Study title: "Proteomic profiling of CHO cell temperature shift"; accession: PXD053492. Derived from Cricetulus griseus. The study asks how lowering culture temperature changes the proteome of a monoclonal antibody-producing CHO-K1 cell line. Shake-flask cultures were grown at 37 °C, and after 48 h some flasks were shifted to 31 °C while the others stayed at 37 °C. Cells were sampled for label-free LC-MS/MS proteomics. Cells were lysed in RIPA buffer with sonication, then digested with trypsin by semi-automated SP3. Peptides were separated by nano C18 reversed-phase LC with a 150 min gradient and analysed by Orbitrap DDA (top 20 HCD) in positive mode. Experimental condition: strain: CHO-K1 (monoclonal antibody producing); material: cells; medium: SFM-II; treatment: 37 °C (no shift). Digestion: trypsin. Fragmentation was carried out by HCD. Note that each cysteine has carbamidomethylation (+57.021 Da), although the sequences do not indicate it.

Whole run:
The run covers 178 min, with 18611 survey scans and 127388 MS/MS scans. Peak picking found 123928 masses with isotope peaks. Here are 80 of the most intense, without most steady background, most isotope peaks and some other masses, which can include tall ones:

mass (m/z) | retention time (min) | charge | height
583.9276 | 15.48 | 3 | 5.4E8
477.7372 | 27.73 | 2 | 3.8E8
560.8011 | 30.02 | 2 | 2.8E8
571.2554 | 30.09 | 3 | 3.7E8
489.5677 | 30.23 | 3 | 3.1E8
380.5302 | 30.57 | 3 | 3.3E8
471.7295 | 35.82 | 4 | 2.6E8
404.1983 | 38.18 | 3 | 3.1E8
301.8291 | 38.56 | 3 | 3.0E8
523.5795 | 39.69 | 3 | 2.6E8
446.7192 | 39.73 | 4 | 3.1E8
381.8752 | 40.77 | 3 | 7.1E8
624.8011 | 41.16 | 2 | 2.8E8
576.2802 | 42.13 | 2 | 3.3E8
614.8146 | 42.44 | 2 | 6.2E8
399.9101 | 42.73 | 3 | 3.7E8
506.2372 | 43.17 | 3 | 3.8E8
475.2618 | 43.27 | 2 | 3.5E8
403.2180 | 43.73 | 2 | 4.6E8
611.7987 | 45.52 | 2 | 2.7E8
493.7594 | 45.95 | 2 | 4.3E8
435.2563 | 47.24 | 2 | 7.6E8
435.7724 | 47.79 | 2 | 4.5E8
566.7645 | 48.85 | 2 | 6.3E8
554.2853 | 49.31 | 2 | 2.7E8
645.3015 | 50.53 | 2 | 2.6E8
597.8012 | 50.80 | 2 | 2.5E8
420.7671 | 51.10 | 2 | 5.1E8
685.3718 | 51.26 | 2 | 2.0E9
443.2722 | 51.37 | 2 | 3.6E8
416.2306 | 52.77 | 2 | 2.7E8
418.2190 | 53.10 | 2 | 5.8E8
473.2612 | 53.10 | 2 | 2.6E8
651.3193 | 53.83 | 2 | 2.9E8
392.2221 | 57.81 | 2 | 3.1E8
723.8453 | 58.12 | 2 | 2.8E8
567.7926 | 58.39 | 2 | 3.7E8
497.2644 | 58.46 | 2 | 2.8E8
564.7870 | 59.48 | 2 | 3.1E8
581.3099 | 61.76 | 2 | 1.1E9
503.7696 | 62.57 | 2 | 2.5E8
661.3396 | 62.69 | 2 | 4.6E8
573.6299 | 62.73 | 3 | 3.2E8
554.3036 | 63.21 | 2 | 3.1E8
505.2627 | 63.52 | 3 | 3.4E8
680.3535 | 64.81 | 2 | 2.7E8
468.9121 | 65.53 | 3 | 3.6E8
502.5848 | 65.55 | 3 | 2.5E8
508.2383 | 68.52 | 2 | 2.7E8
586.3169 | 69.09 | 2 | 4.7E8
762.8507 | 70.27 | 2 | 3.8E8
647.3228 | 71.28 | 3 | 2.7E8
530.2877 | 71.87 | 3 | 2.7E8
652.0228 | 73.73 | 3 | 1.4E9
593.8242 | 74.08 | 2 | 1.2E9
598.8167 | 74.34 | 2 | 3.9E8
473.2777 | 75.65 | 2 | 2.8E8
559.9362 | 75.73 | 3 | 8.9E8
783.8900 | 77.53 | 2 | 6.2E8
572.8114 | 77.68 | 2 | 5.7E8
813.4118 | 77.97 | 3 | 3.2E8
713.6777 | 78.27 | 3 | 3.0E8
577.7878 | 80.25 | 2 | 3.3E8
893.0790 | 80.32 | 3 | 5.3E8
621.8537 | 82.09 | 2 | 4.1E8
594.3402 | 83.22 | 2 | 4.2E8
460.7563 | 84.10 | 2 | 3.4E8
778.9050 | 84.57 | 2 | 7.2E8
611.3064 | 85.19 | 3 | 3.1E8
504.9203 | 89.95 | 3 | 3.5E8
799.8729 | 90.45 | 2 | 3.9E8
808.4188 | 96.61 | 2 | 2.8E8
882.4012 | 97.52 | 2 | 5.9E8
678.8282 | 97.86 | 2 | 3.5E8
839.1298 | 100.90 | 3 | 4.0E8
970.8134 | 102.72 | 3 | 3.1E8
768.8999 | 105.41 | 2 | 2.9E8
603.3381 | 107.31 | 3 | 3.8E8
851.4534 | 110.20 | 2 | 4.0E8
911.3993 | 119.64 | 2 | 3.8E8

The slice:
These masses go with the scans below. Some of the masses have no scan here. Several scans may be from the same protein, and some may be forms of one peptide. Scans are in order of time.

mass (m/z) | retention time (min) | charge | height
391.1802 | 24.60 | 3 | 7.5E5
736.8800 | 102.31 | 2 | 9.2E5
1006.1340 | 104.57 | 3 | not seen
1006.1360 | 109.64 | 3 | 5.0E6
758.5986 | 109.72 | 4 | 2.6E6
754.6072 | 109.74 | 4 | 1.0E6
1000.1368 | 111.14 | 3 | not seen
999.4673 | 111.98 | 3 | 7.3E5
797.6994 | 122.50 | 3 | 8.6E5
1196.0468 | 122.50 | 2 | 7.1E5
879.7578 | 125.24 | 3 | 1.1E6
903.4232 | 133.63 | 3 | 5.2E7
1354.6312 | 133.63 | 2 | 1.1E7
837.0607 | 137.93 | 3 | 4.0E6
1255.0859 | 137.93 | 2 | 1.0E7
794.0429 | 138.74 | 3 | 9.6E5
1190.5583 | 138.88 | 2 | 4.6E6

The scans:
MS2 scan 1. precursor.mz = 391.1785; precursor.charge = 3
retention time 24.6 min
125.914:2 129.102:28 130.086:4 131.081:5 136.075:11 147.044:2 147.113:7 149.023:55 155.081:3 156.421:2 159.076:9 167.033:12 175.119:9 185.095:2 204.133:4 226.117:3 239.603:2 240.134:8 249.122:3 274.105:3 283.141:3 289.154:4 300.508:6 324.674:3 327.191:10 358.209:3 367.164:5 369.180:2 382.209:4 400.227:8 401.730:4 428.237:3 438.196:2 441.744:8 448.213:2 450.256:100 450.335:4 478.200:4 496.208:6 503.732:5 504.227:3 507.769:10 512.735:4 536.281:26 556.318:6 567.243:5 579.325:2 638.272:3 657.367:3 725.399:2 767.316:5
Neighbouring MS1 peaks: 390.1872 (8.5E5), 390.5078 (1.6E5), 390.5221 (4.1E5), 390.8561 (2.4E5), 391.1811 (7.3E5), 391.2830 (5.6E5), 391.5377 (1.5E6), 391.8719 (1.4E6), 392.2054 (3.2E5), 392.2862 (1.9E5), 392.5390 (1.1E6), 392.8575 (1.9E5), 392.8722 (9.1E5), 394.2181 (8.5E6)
Suggested sequence: FEKEAAEM(diox)GK (prob. 0.40)
Peak assignments:
129.102: y1-H2O+
147.113: y1+
496.208: y4+
767.316: y7+
503.732: y9-H2O++
567.243: y5+
367.164: y3+
130.086: y1-NH3+
478.200: y4-H2O+
204.133: y2+
512.735: y9++
638.272: y6+
504.227: y9-NH3++
249.122: a2+
448.213: y8++
239.603: y4-H2O++

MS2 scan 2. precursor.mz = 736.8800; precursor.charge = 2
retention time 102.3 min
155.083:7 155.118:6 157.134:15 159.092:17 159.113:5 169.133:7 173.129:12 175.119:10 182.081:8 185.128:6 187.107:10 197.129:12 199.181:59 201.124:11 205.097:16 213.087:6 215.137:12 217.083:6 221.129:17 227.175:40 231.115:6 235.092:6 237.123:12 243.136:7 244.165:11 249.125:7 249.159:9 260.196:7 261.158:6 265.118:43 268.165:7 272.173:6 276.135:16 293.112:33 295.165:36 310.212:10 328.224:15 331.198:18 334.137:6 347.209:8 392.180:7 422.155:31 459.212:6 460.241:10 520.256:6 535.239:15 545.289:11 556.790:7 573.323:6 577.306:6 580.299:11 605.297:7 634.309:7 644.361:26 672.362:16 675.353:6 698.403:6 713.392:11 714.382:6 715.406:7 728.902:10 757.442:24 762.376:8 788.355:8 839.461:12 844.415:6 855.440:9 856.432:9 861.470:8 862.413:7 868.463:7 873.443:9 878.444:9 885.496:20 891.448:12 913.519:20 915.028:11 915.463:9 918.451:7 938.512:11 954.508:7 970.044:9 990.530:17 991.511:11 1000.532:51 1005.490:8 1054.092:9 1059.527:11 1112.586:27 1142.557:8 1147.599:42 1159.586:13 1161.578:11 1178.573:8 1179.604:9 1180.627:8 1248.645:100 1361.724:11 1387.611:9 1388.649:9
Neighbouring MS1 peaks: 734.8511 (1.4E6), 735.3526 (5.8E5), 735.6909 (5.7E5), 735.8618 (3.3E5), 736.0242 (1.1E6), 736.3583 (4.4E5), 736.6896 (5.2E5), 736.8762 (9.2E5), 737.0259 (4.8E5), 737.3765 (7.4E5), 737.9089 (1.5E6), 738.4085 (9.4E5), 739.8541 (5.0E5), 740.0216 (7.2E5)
Suggested sequence: YEEIVKEVSTYI (prob. 0.99)
Peak assignments:
265.118: a2+
295.165: y2+
293.112: b2+
422.155: b3+
990.530: b8+
535.239: b4+
839.461: y7+
891.448: b7+
1059.527: b9-H2O+
1161.578: b10-NH3+
938.512: y8+
873.443: b7-H2O+
1180.627: y10+
1178.573: b10+
634.309: b5+

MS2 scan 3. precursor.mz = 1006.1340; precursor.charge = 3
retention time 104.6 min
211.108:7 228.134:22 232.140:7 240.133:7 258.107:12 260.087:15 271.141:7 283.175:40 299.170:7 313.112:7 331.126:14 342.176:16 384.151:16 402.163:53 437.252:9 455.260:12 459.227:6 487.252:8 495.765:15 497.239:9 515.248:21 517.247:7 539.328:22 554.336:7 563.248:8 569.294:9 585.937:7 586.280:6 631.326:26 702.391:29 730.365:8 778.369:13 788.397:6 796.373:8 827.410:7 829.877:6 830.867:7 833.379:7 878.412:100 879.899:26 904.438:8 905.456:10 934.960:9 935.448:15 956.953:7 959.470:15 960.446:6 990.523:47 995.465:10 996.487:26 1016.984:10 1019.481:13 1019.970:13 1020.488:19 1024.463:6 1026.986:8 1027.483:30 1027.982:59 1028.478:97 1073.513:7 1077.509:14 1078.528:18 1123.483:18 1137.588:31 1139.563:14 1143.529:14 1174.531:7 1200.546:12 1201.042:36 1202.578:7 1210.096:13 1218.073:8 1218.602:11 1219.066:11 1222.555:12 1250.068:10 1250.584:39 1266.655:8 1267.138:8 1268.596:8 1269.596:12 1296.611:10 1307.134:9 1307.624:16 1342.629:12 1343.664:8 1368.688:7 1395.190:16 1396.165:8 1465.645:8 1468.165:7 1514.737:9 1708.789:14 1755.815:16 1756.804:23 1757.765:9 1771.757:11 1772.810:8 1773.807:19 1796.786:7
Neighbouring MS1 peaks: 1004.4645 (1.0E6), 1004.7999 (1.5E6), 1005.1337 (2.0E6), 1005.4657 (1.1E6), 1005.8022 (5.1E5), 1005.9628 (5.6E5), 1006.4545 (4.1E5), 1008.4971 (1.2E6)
Suggested sequence: SGDAAIVDMLSGKPM(ox)CVESFSDYPPLGR picked at isotope +1 (prob. 0.70); or SGDAAIVDM(ox)LSGKPMCVESFSDYPPLGR picked at isotope +1 (prob. 0.20)
Localization is not certain.
Peak assignments (best match):
402.163: b5+
1250.584: y11-NH3+
702.391: y6+
539.328: y5+
515.248: b6+
1078.528: y19++
384.151: b5-H2O+
1307.624: y23++
260.087: b3+
331.126: b4+
497.239: b6-H2O+
487.252: a6+
904.438: y8+
232.140: y2+
313.112: b4-H2O+

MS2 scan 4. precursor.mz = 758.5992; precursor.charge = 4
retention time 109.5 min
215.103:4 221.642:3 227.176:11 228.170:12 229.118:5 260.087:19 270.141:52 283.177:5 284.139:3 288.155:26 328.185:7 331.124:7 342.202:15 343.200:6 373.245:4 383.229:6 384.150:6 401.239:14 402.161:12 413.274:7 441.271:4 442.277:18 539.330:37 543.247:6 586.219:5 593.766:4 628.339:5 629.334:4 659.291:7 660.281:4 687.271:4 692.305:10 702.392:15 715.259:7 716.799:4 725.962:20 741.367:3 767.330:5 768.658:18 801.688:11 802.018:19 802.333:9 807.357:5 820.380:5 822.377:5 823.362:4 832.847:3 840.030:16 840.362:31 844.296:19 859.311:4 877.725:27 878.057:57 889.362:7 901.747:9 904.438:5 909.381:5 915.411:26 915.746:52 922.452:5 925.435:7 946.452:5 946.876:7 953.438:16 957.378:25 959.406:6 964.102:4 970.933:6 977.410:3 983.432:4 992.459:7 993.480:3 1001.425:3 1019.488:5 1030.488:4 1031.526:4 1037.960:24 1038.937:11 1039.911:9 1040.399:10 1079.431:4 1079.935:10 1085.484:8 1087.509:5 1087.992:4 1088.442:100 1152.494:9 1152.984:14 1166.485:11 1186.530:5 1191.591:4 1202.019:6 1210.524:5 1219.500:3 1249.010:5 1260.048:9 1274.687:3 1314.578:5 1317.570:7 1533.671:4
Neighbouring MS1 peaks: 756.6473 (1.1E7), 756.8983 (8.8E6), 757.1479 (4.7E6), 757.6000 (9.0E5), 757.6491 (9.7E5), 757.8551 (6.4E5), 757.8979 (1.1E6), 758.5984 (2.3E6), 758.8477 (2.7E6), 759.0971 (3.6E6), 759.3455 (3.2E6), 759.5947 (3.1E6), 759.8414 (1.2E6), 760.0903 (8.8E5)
Suggested sequence: SGDAAIVDM(ox)LSGKPM(ox)CVESFSDYPPLGR (prob. 0.90)
Peak assignments:
539.330: y5+
260.087: b3+
442.277: y4+
702.392: y6+
402.161: b5+
331.124: b4+
384.150: b5-H2O+
221.642: y4++

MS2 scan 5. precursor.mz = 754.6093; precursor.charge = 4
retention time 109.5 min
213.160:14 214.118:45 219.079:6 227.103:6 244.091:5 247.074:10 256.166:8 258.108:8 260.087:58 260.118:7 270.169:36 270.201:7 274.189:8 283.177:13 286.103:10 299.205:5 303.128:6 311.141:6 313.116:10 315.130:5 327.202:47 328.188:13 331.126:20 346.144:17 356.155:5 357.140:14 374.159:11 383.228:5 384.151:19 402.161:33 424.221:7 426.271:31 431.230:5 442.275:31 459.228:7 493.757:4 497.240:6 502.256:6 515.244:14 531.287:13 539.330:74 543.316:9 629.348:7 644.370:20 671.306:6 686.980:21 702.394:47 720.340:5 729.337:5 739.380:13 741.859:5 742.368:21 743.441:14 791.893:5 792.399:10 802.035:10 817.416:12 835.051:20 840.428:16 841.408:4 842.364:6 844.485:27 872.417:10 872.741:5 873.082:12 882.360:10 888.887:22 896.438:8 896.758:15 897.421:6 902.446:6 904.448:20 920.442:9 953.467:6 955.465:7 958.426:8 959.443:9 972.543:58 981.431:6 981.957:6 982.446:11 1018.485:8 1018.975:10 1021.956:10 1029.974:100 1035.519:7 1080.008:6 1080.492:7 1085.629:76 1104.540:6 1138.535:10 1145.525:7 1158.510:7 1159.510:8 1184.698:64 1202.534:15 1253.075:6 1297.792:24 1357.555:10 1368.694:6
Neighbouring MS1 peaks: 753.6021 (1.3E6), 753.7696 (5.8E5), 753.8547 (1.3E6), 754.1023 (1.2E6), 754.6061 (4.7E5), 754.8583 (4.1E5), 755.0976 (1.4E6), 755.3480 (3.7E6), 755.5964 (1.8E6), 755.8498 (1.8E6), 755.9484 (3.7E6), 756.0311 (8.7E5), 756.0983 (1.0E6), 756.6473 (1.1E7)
Suggested sequence: SGDAAIVDMVPGKPM(ox)YVESFSDYPPLGR picked at isotope +1 (prob. 0.90)
Peak assignments:
539.330: y5+
260.087: b3+
702.394: y6+
270.169: y5++
402.161: b5+
442.275: y4+
904.448: y8+
331.126: b4+
384.151: b5-H2O+
346.144: VDM internal
515.244: b6+
283.177: PGK internal
328.188: IVD internal
817.416: y7+
982.446: b19++
1138.535: y10+
313.116: b4-H2O+
959.443: b10+
258.108: DAA internal
256.166: AAI internal
459.228: IVDM internal
303.128: a4+
497.240: b6-H2O+
842.364: b9-H2O+
729.337: b8+
315.130: GDAA internal
244.091: GDA internal

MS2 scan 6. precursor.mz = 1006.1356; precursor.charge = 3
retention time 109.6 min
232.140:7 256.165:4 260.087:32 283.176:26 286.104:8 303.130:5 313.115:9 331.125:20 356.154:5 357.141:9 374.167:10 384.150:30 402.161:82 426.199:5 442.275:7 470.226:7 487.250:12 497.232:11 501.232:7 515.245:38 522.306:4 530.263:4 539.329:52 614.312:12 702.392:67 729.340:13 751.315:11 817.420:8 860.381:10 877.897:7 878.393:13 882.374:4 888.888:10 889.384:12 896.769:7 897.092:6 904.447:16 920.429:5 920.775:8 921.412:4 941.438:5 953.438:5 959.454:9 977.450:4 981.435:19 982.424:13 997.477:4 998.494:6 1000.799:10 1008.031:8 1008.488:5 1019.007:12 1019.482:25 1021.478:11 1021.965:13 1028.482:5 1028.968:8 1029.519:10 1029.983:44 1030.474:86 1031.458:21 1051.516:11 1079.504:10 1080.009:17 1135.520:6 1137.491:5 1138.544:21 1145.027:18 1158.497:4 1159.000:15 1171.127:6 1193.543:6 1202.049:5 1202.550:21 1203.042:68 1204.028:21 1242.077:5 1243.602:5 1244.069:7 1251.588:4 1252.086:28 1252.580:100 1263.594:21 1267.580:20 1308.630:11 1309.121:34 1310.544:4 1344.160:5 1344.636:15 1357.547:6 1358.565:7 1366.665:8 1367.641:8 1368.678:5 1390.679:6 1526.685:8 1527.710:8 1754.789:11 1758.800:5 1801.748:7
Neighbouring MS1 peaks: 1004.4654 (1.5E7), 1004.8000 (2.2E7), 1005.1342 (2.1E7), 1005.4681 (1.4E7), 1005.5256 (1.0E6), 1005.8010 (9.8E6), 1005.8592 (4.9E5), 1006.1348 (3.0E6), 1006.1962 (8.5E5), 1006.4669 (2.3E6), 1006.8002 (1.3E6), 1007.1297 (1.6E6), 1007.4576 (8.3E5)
Suggested sequence: SGDAAIVDMLSGKPM(ox)CVESFSDYPPLGR picked at isotope +1 (prob. 0.85); or SGDAAIVDM(ox)LSGKPMCVESFSDYPPLGR picked at isotope +1 (prob. 0.10)
Localization is not certain.
Peak assignments (best match):
402.161: b5+
702.392: y6+
539.329: y5+
515.245: b6+
260.087: b3+
384.150: b5-H2O+
283.176: GKP internal
1138.544: y10+
1267.580: y11+
331.125: b4+
904.447: y8+
729.340: b8+
1021.965: y18++
487.250: a6+
614.312: b7+
1051.516: y9+
497.232: b6-H2O+
860.381: b9+
374.167: a5+
313.115: b4-H2O+
817.420: y7+
1526.685: y13+
1366.665: y12+
232.140: y2+
442.275: y4+
1135.520: y20-NH3++
303.130: a4+
1242.077: y22-H2O++
522.306: y5-NH3+
256.165: AAI internal

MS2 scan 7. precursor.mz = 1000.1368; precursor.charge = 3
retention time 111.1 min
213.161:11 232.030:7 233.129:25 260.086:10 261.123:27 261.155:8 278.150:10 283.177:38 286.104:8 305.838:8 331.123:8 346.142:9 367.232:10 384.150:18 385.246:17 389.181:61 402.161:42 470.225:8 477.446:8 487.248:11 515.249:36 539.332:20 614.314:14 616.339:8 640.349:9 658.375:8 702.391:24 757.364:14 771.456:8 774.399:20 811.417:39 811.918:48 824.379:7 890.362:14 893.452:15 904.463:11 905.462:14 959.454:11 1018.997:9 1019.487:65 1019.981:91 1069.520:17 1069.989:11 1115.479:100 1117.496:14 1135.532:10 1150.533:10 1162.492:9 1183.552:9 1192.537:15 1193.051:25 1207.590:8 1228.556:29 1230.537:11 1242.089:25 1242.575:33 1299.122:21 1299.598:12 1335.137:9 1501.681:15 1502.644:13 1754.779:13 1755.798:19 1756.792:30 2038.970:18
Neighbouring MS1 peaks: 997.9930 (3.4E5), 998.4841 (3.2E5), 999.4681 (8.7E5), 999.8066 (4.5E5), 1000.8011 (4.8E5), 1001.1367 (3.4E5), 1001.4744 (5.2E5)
Suggested sequence: SGDAAIVDMVPGKPMYVESFSDYPPLGR (prob. 0.90)
Peak assignments:
402.161: b5+
283.177: PGK internal
515.249: b6+
1193.051: y21++
702.391: y6+
1299.122: y23++
539.332: y5+
384.150: b5-H2O+
614.314: b7+
1230.537: b23++
904.463: y8+
487.248: a6+
959.454: b10+
1135.532: y20++
260.086: b3+
346.142: VDM internal
331.123: b4+

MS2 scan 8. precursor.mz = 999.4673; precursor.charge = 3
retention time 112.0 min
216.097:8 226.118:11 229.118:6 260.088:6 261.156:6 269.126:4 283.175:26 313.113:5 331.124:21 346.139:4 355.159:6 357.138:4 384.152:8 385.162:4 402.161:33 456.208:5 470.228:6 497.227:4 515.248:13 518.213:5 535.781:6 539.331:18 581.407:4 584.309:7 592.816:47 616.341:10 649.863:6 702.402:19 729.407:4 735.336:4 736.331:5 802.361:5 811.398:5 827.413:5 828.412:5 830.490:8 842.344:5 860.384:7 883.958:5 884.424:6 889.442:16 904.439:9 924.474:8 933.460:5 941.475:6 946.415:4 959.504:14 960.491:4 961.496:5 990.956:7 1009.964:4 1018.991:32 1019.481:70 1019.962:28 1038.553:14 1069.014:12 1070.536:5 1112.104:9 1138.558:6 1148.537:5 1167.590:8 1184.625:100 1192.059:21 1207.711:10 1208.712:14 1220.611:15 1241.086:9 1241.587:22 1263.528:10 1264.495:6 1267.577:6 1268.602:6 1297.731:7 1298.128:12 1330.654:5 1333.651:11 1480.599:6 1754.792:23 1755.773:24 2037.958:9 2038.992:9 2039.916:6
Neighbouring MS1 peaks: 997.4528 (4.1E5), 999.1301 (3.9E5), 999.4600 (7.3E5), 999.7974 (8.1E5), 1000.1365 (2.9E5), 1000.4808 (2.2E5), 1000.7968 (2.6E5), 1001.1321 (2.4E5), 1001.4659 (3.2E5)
Suggested sequence: not identified

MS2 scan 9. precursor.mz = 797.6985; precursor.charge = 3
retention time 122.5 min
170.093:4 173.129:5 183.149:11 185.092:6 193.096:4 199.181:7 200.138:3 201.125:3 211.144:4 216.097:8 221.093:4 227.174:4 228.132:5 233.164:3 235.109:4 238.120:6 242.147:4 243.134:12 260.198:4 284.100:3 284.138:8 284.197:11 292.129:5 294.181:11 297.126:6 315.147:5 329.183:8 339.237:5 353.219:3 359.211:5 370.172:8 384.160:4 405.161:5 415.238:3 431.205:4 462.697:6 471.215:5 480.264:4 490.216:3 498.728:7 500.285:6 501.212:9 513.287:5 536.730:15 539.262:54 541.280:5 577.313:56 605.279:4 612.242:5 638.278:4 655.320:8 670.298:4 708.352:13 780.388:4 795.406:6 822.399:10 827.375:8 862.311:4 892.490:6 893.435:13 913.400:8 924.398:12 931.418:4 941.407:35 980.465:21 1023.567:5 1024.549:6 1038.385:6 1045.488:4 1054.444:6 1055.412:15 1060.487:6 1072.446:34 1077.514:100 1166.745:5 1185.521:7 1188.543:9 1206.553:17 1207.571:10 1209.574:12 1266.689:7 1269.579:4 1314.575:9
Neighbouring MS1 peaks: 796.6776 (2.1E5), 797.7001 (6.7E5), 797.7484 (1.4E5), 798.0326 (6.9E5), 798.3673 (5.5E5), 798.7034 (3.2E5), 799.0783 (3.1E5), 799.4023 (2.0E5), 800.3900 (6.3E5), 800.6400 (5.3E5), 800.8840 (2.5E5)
Suggested sequence: PISGWNGDNMLEPSANMPWFK (prob. 0.99)
Peak assignments:
1077.514: y9+
577.313: y4+
539.262: y9++
941.407: b9+
1072.446: b10+
980.465: y8+
1206.553: y10+
1055.412: b10-NH3+
708.352: y5+
893.435: y7+
243.134: LE internal
294.181: y2+
183.149: a2+
822.399: y6+
501.212: PSANM internal
1314.575: b12+
1188.543: y10-H2O+
370.172: PSAN internal
827.375: b8+
284.138: PW internal
655.320: b6+
1185.521: b11+
185.092: PS internal
1054.444: b10-H2O+
1060.487: y9-NH3+
541.280: b5+
173.129: IS-CO internal
211.144: b2+
431.205: PWF internal
480.264: y3+
201.125: IS internal

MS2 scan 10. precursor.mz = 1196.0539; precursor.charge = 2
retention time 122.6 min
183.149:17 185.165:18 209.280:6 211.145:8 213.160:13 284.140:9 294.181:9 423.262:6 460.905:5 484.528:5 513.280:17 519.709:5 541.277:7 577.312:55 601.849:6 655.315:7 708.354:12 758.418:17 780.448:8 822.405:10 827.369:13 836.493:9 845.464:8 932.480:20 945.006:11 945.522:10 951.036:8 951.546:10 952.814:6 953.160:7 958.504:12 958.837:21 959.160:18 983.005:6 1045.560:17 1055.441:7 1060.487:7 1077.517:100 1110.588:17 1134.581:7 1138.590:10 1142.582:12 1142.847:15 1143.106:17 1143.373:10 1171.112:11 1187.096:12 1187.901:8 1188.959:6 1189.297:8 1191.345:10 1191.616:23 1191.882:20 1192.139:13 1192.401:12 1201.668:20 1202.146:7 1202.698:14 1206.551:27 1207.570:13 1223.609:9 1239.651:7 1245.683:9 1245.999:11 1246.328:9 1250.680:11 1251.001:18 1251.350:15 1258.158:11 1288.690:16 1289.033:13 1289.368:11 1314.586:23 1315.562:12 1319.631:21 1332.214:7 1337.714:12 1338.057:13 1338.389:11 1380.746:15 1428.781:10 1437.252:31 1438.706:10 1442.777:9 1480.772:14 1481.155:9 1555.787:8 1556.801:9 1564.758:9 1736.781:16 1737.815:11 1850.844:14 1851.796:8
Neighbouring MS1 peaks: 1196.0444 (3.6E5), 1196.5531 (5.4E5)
Same neutral mass as scan 9, in a different charge state and at about the same time. Recurring here: scan 9's b8+, b12+, y2+, y4+, y5+, y6+, y9+ and y10+.
Suggested sequence: PISGWNGDNMLEPSANMPWFK (prob. 0.90)
Peak assignments:
1077.517: y9+
577.312: y4+
1206.551: y10+
1314.586: b12+
1319.631: y11+
183.149: a2+
513.280: a5+
1736.781: y15+
1850.844: y16+
827.369: b8+
708.354: y5+
822.405: y6+
294.181: y2+
211.145: b2+
1060.487: y9-NH3+
655.315: b6+
1055.441: b10-NH3+
541.277: b5+

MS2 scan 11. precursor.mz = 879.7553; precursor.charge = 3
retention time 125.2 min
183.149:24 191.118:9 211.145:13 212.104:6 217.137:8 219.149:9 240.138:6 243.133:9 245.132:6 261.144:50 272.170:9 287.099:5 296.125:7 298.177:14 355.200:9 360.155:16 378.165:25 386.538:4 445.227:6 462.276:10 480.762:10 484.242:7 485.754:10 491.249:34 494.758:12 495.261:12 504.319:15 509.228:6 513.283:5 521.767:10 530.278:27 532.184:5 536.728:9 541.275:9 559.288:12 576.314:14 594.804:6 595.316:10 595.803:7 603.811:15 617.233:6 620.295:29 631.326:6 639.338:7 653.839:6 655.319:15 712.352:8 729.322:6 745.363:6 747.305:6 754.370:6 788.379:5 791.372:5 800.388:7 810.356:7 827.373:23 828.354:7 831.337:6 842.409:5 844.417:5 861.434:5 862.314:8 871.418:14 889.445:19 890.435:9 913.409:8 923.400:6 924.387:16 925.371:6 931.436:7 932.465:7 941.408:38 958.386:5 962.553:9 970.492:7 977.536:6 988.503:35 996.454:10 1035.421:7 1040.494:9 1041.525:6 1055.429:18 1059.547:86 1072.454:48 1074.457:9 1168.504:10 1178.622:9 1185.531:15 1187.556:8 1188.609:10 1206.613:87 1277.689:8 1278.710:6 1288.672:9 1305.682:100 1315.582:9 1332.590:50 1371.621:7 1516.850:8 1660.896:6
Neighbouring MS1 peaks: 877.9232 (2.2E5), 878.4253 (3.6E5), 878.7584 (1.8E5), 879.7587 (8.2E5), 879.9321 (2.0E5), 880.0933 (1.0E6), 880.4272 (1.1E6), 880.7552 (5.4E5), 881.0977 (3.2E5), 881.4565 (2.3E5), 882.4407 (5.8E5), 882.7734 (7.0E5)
Suggested sequence: KIGYNPDTVAFVPISGWNGDNMLE (prob. 0.90)
Peak assignments:
1305.682: b12+
1206.613: b11+
1059.547: b10+
261.144: y2+
1332.590: y12+
988.503: b9+
530.278: b10++
183.149: PI-CO internal
889.445: b8+
603.811: b11++
655.319: PISGWN internal
576.314: b5+
298.177: PIS internal
211.145: PI internal
495.261: b9++ M+1
559.288: b5-NH3+
494.758: b9++
1188.609: b11-H2O+
485.754: b9-H2O++
521.767: b10-NH3++
462.276: b4+
541.275: PISGW internal
1288.672: b12-NH3+
243.133: y2-H2O+
355.200: PISG internal
1178.622: a11+
1277.689: a12+
217.137: ML-CO internal
484.242: PDTVA internal
1035.421: y9+
970.492: b9-H2O+
594.804: b11-H2O++
1041.525: b10-H2O+
212.104: NP internal
245.132: ML internal
445.227: b8++
287.099: NGD internal

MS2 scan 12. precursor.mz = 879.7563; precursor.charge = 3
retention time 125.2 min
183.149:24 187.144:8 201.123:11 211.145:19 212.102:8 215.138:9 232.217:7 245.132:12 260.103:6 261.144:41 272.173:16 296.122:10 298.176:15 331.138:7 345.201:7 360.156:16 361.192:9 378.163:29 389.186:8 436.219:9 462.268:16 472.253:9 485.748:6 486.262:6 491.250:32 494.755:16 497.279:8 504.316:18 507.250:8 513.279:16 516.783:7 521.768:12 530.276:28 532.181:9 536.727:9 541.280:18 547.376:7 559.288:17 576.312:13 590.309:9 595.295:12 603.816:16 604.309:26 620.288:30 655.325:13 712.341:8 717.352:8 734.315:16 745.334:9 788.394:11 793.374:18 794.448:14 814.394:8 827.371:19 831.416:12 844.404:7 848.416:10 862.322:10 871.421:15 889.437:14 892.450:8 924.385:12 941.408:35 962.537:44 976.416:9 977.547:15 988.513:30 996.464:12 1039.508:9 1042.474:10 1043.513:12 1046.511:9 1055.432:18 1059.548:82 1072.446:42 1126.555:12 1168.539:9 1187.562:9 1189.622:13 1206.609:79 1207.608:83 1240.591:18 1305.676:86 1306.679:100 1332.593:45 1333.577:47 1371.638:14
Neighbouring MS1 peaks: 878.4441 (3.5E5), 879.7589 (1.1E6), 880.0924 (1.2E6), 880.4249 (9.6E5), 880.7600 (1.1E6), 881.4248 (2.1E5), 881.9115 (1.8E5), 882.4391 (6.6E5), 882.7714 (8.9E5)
Same precursor as scan 11 and at about the same time. Recurring here: scan 11's b9++, b10+, b10++, b11+, b11++, b12+, y2+ and y12+.
Suggested sequence: KIGYNPDTVAFVPISGWNGDNMLE (prob. 0.90)
Peak assignments:
1306.679: b12+ M+1
1305.676: b12+
1207.608: b11+ M+1
1059.548: b10+
1206.609: b11+
1332.593: y12+
261.144: y2+
988.513: b9+
530.276: b10++
559.288: b5-NH3+
494.755: b9++
462.268: b4+
603.816: b11++
871.421: b8-H2O+
298.176: PIS internal
889.437: b8+
576.312: b5+
595.295: b11-NH3++
521.768: b10-NH3++
788.394: b7+
436.219: b8-H2O++
331.138: SGW internal
485.748: b9-H2O++

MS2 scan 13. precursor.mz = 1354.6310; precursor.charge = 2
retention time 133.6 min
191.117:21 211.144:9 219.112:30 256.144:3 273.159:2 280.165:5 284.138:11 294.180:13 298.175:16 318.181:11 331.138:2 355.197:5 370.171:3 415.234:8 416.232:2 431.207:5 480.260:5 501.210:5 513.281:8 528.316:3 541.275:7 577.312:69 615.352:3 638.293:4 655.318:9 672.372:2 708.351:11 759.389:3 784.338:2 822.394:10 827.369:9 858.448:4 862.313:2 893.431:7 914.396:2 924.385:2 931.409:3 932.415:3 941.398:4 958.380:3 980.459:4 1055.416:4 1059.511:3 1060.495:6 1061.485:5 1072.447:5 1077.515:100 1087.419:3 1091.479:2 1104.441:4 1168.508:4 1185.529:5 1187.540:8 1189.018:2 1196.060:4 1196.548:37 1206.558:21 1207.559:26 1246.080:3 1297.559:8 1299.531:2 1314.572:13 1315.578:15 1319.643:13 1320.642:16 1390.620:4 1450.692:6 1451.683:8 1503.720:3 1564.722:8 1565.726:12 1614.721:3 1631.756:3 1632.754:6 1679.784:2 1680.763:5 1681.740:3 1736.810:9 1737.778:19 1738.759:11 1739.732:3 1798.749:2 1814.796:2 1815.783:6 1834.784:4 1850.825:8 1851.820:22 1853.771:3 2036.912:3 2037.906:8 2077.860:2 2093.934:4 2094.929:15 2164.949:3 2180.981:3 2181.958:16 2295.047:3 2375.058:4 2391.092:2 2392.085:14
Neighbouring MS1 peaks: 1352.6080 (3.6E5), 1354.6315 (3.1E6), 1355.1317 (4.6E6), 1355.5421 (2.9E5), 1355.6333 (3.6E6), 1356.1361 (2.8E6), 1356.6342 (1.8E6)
Against scan 10, this peptide measures about 317.15 Da heavier. Shared peaks include that scan's y2+, y4+, y5+, y6+, y9+, y10+, y11+ and y16+. Shifted by that mass: scan 10's b5+ to 858.448 (b8+ here), b12+ to 1631.756 (b15+ here).
Suggested sequence: AFVPISGWNGDNMLEPSANMPWFK (prob. 0.99)
Peak assignments:
1077.515: y9+
577.312: y4+
219.112: b2+
1207.559: y10+ M+1
1206.558: y10+
191.117: a2+
298.175: PIS internal
1320.642: y11+ M+1
294.180: y2+
1319.643: y11+
1565.726: y13+ M+1
708.351: y5+
284.138: PW internal
318.181: b3+
822.394: y6+
655.318: PISGWN internal
211.144: PI internal
1451.683: y12+ M+1
1850.825: y16+
1564.722: y13+
1187.540: y21-NH3++
415.234: b4+
893.431: y7+
541.275: PISGW internal
1060.495: y9-NH3+
1632.754: b15+ M+1
1450.692: y12+
355.197: PISG internal
280.165: PIS-H2O internal
501.210: PSANM internal
431.207: PWF internal
480.260: y3+
1196.060: y21++
858.448: b8+
980.459: y8+
2093.934: y18+
256.144: PW-CO internal
370.171: PSAN internal
2180.981: y19+
1631.756: b15+
2036.912: y17+
615.352: b6+
1614.721: b15-NH3+
528.316: b5+
1059.511: y9-H2O+
672.372: b7+
331.138: SGW internal
2391.092: y21+

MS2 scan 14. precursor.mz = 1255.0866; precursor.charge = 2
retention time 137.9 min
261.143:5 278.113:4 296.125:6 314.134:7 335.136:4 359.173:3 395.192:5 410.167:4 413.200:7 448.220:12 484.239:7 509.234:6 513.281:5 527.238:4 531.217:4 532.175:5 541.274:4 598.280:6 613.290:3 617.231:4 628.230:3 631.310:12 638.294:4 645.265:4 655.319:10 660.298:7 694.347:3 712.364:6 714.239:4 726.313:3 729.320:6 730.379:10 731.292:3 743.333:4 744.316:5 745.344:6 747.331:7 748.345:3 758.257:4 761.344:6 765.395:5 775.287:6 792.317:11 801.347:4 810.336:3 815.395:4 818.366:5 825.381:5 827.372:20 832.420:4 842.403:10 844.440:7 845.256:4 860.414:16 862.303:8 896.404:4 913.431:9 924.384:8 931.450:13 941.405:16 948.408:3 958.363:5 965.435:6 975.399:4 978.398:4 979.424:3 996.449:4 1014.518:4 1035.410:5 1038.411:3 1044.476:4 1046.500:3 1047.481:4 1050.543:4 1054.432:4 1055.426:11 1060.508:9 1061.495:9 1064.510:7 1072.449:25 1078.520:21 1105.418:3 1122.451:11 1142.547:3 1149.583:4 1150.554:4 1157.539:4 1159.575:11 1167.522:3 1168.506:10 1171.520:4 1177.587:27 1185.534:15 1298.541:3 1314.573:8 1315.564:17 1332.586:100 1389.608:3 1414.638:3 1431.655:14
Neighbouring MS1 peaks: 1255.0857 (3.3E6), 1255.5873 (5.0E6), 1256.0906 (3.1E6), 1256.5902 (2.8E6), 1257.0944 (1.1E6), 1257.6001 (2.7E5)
Against scan 11, the neutral mass is about 128.09 Da lighter. The peaks in common include that scan's y2+, y9+ and y12+. Moved by the same mass: scan 11's b5+ to 448.220 (b4+ here), b8+ to 761.344 (b7+ here), b9+ to 860.414 (b8+ here), b10+ to 931.450 (b9+ here), b11+ to 1078.520 (b10+ here).
Suggested sequence: IGYNPDTVAFVPISGWNGDNMLE (prob. 0.99)
Peak assignments:
1332.586: y12+
1177.587: b11+
1078.520: b10+
1315.564: y12-NH3+
860.414: b8+
1431.655: y13+
931.450: b9+
631.310: PDTVAF internal
448.220: b4+
1159.575: b11-H2O+
1122.451: y10+
792.317: y7+
655.319: PISGWN internal
842.403: b8-H2O+
1060.508: b10-H2O+
1061.495: b10-NH3+
1314.573: y12-H2O+
484.239: PDTVA internal
660.298: b6+
413.200: PDTV internal
314.134: PDT internal
775.287: y7-NH3+
761.344: b7+
296.125: PDT-H2O internal
744.316: b7-NH3+
261.143: y2+
1035.410: y9+
541.274: PISGW internal
978.398: y8+
743.333: b7-H2O+
278.113: YN internal
832.420: a8+
335.136: GYN internal
1105.418: y10-NH3+
1414.638: y13-NH3+
359.173: NML internal

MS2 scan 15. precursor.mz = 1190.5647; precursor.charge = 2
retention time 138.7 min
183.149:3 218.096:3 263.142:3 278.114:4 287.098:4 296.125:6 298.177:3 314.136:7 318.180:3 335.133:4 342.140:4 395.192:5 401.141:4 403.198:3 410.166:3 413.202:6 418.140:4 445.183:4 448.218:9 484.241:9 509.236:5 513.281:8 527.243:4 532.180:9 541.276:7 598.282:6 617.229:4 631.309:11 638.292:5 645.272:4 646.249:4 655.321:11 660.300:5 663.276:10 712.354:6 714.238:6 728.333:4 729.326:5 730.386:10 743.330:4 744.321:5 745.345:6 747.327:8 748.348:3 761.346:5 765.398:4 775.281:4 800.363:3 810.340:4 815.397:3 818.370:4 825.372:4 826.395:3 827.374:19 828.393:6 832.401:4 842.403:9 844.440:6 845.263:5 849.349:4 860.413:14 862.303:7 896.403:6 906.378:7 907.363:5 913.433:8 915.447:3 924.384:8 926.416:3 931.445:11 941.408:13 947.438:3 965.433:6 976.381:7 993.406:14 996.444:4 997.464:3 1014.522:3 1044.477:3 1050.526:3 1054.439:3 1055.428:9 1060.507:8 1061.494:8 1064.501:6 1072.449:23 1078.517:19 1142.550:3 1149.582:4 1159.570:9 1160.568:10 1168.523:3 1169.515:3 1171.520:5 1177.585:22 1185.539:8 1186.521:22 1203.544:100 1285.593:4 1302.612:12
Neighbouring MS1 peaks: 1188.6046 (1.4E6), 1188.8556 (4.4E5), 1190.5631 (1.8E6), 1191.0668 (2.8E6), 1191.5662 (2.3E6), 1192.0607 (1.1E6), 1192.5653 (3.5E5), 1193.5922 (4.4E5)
Relative to scan 14, this peptide measures about 129.04 Da lighter. Recurring here: that scan's b4+, b6+, b7+, b8+, b9+, b10+ and b11+. Moved by the same mass: that scan's y7+ to 663.276 (y6+ here), y8+ to 849.349 (y7+ here), y9+ to 906.378 (y8+ here), y10+ to 993.406 (y9+ here), y12+ to 1203.544 (y11+ here).
Suggested sequence: IGYNPDTVAFVPISGWNGDNML (prob. 0.99)
Peak assignments:
1203.544: y11+
1186.521: y11-NH3+
1177.585: b11+
1078.517: b10+
860.413: b8+
993.406: y9+
1302.612: y12+
655.321: PISGWN internal
631.309: PDTVAF internal
931.445: b9+
663.276: y6+
1160.568: b11-NH3+
842.403: b8-H2O+
448.218: b4+
1159.570: b11-H2O+
484.241: PDTVA internal
913.433: b9-H2O+
1061.494: b10-NH3+
1060.507: b10-H2O+
1185.539: y11-H2O+
541.276: PISGW internal
976.381: y9-NH3+
906.378: y8+
314.136: PDT internal
296.125: PDT-H2O internal
413.202: PDTV internal
761.346: b7+
660.300: b6+
744.321: b7-NH3+
1285.593: y12-NH3+
287.098: NGD internal
849.349: y7+
278.114: YN internal
445.183: SGWN internal
335.133: GYN internal
743.330: b7-H2O+
418.140: GDNM internal
401.141: NGDN internal
646.249: y6-NH3+
263.142: y2+
318.180: VAF internal
1050.526: a10+
298.177: PIS internal

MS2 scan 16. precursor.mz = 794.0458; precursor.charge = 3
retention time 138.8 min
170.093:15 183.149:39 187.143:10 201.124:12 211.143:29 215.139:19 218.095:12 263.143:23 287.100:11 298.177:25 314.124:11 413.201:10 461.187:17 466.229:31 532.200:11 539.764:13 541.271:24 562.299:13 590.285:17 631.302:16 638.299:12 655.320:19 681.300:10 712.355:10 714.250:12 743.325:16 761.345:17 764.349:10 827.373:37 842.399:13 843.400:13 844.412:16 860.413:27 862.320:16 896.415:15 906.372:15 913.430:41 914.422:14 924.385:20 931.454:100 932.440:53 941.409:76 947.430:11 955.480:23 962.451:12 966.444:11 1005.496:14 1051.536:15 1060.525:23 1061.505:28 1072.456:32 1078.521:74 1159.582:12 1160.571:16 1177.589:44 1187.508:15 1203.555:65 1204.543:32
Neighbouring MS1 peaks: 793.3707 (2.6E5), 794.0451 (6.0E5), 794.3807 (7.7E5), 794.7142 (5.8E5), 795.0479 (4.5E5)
The same neutral mass as scan 15, at another charge and at about the same time. The peaks in common include that scan's b7+, b8+, b9+, b10+, b11+, y2+, y8+ and y11+.
Suggested sequence: IGYNPDTVAFVPISGWNGDNML (prob. 0.90)
Peak assignments:
931.454: b9+
1078.521: b10+
1203.555: y11+
1177.589: b11+
183.149: PI-CO internal
211.143: PI internal
1061.505: b10-NH3+
860.413: b8+
298.177: PIS internal
263.143: y2+
655.320: PISGWN internal
761.345: b7+
1160.571: b11-NH3+
906.372: y8+
914.422: b9-NH3+
843.400: b8-H2O+ M+1
842.399: b8-H2O+
1159.582: b11-H2O+
201.124: TV internal
287.100: NGD internal
413.201: PDTV internal

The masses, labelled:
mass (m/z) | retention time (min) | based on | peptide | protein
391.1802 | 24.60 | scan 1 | FEKEAAEM(diox)GK (only a guess) | EEF1A1, if the peptide is right
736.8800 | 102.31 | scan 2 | YEEIVKEVSTYI | EEF1A1
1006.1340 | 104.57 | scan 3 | SGDAAIVDMLSGKPM(ox)CVESFSDYPPLGR picked at isotope +1 (site uncertain) | a variant or close relative of EEF1A1
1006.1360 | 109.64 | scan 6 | SGDAAIVDMLSGKPM(ox)CVESFSDYPPLGR picked at isotope +1 (site uncertain) | a variant or close relative of EEF1A1
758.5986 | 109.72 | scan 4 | SGDAAIVDM(ox)LSGKPM(ox)CVESFSDYPPLGR | a variant or close relative of EEF1A1
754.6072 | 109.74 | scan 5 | SGDAAIVDMVPGKPM(ox)YVESFSDYPPLGR picked at isotope +1 | a variant or close relative of EEF1A1
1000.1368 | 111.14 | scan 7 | SGDAAIVDMVPGKPMYVESFSDYPPLGR | a variant or close relative of EEF1A1
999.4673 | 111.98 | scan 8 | no label | -
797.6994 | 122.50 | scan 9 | PISGWNGDNMLEPSANMPWFK | EEF1A1
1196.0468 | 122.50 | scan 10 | PISGWNGDNMLEPSANMPWFK | EEF1A1
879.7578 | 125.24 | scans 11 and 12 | KIGYNPDTVAFVPISGWNGDNMLE | EEF1A1
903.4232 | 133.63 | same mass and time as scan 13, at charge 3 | AFVPISGWNGDNMLEPSANMPWFK | EEF1A1
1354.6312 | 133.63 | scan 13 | AFVPISGWNGDNMLEPSANMPWFK | EEF1A1
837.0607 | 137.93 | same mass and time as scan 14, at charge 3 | IGYNPDTVAFVPISGWNGDNMLE | EEF1A1
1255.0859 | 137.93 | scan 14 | IGYNPDTVAFVPISGWNGDNMLE | EEF1A1
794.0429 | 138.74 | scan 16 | IGYNPDTVAFVPISGWNGDNML | EEF1A1
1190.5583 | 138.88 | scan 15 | IGYNPDTVAFVPISGWNGDNML | EEF1A1

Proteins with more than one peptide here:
- Scans 2, 3, 4, 5, 6, 7, 9, 10, 11, 12, 13, 14, 15 and 16: 8 peptides of Elongation factor 1-alpha 1 (EEF1A1, P62629) or of its close relatives. Scan 1 may belong here too.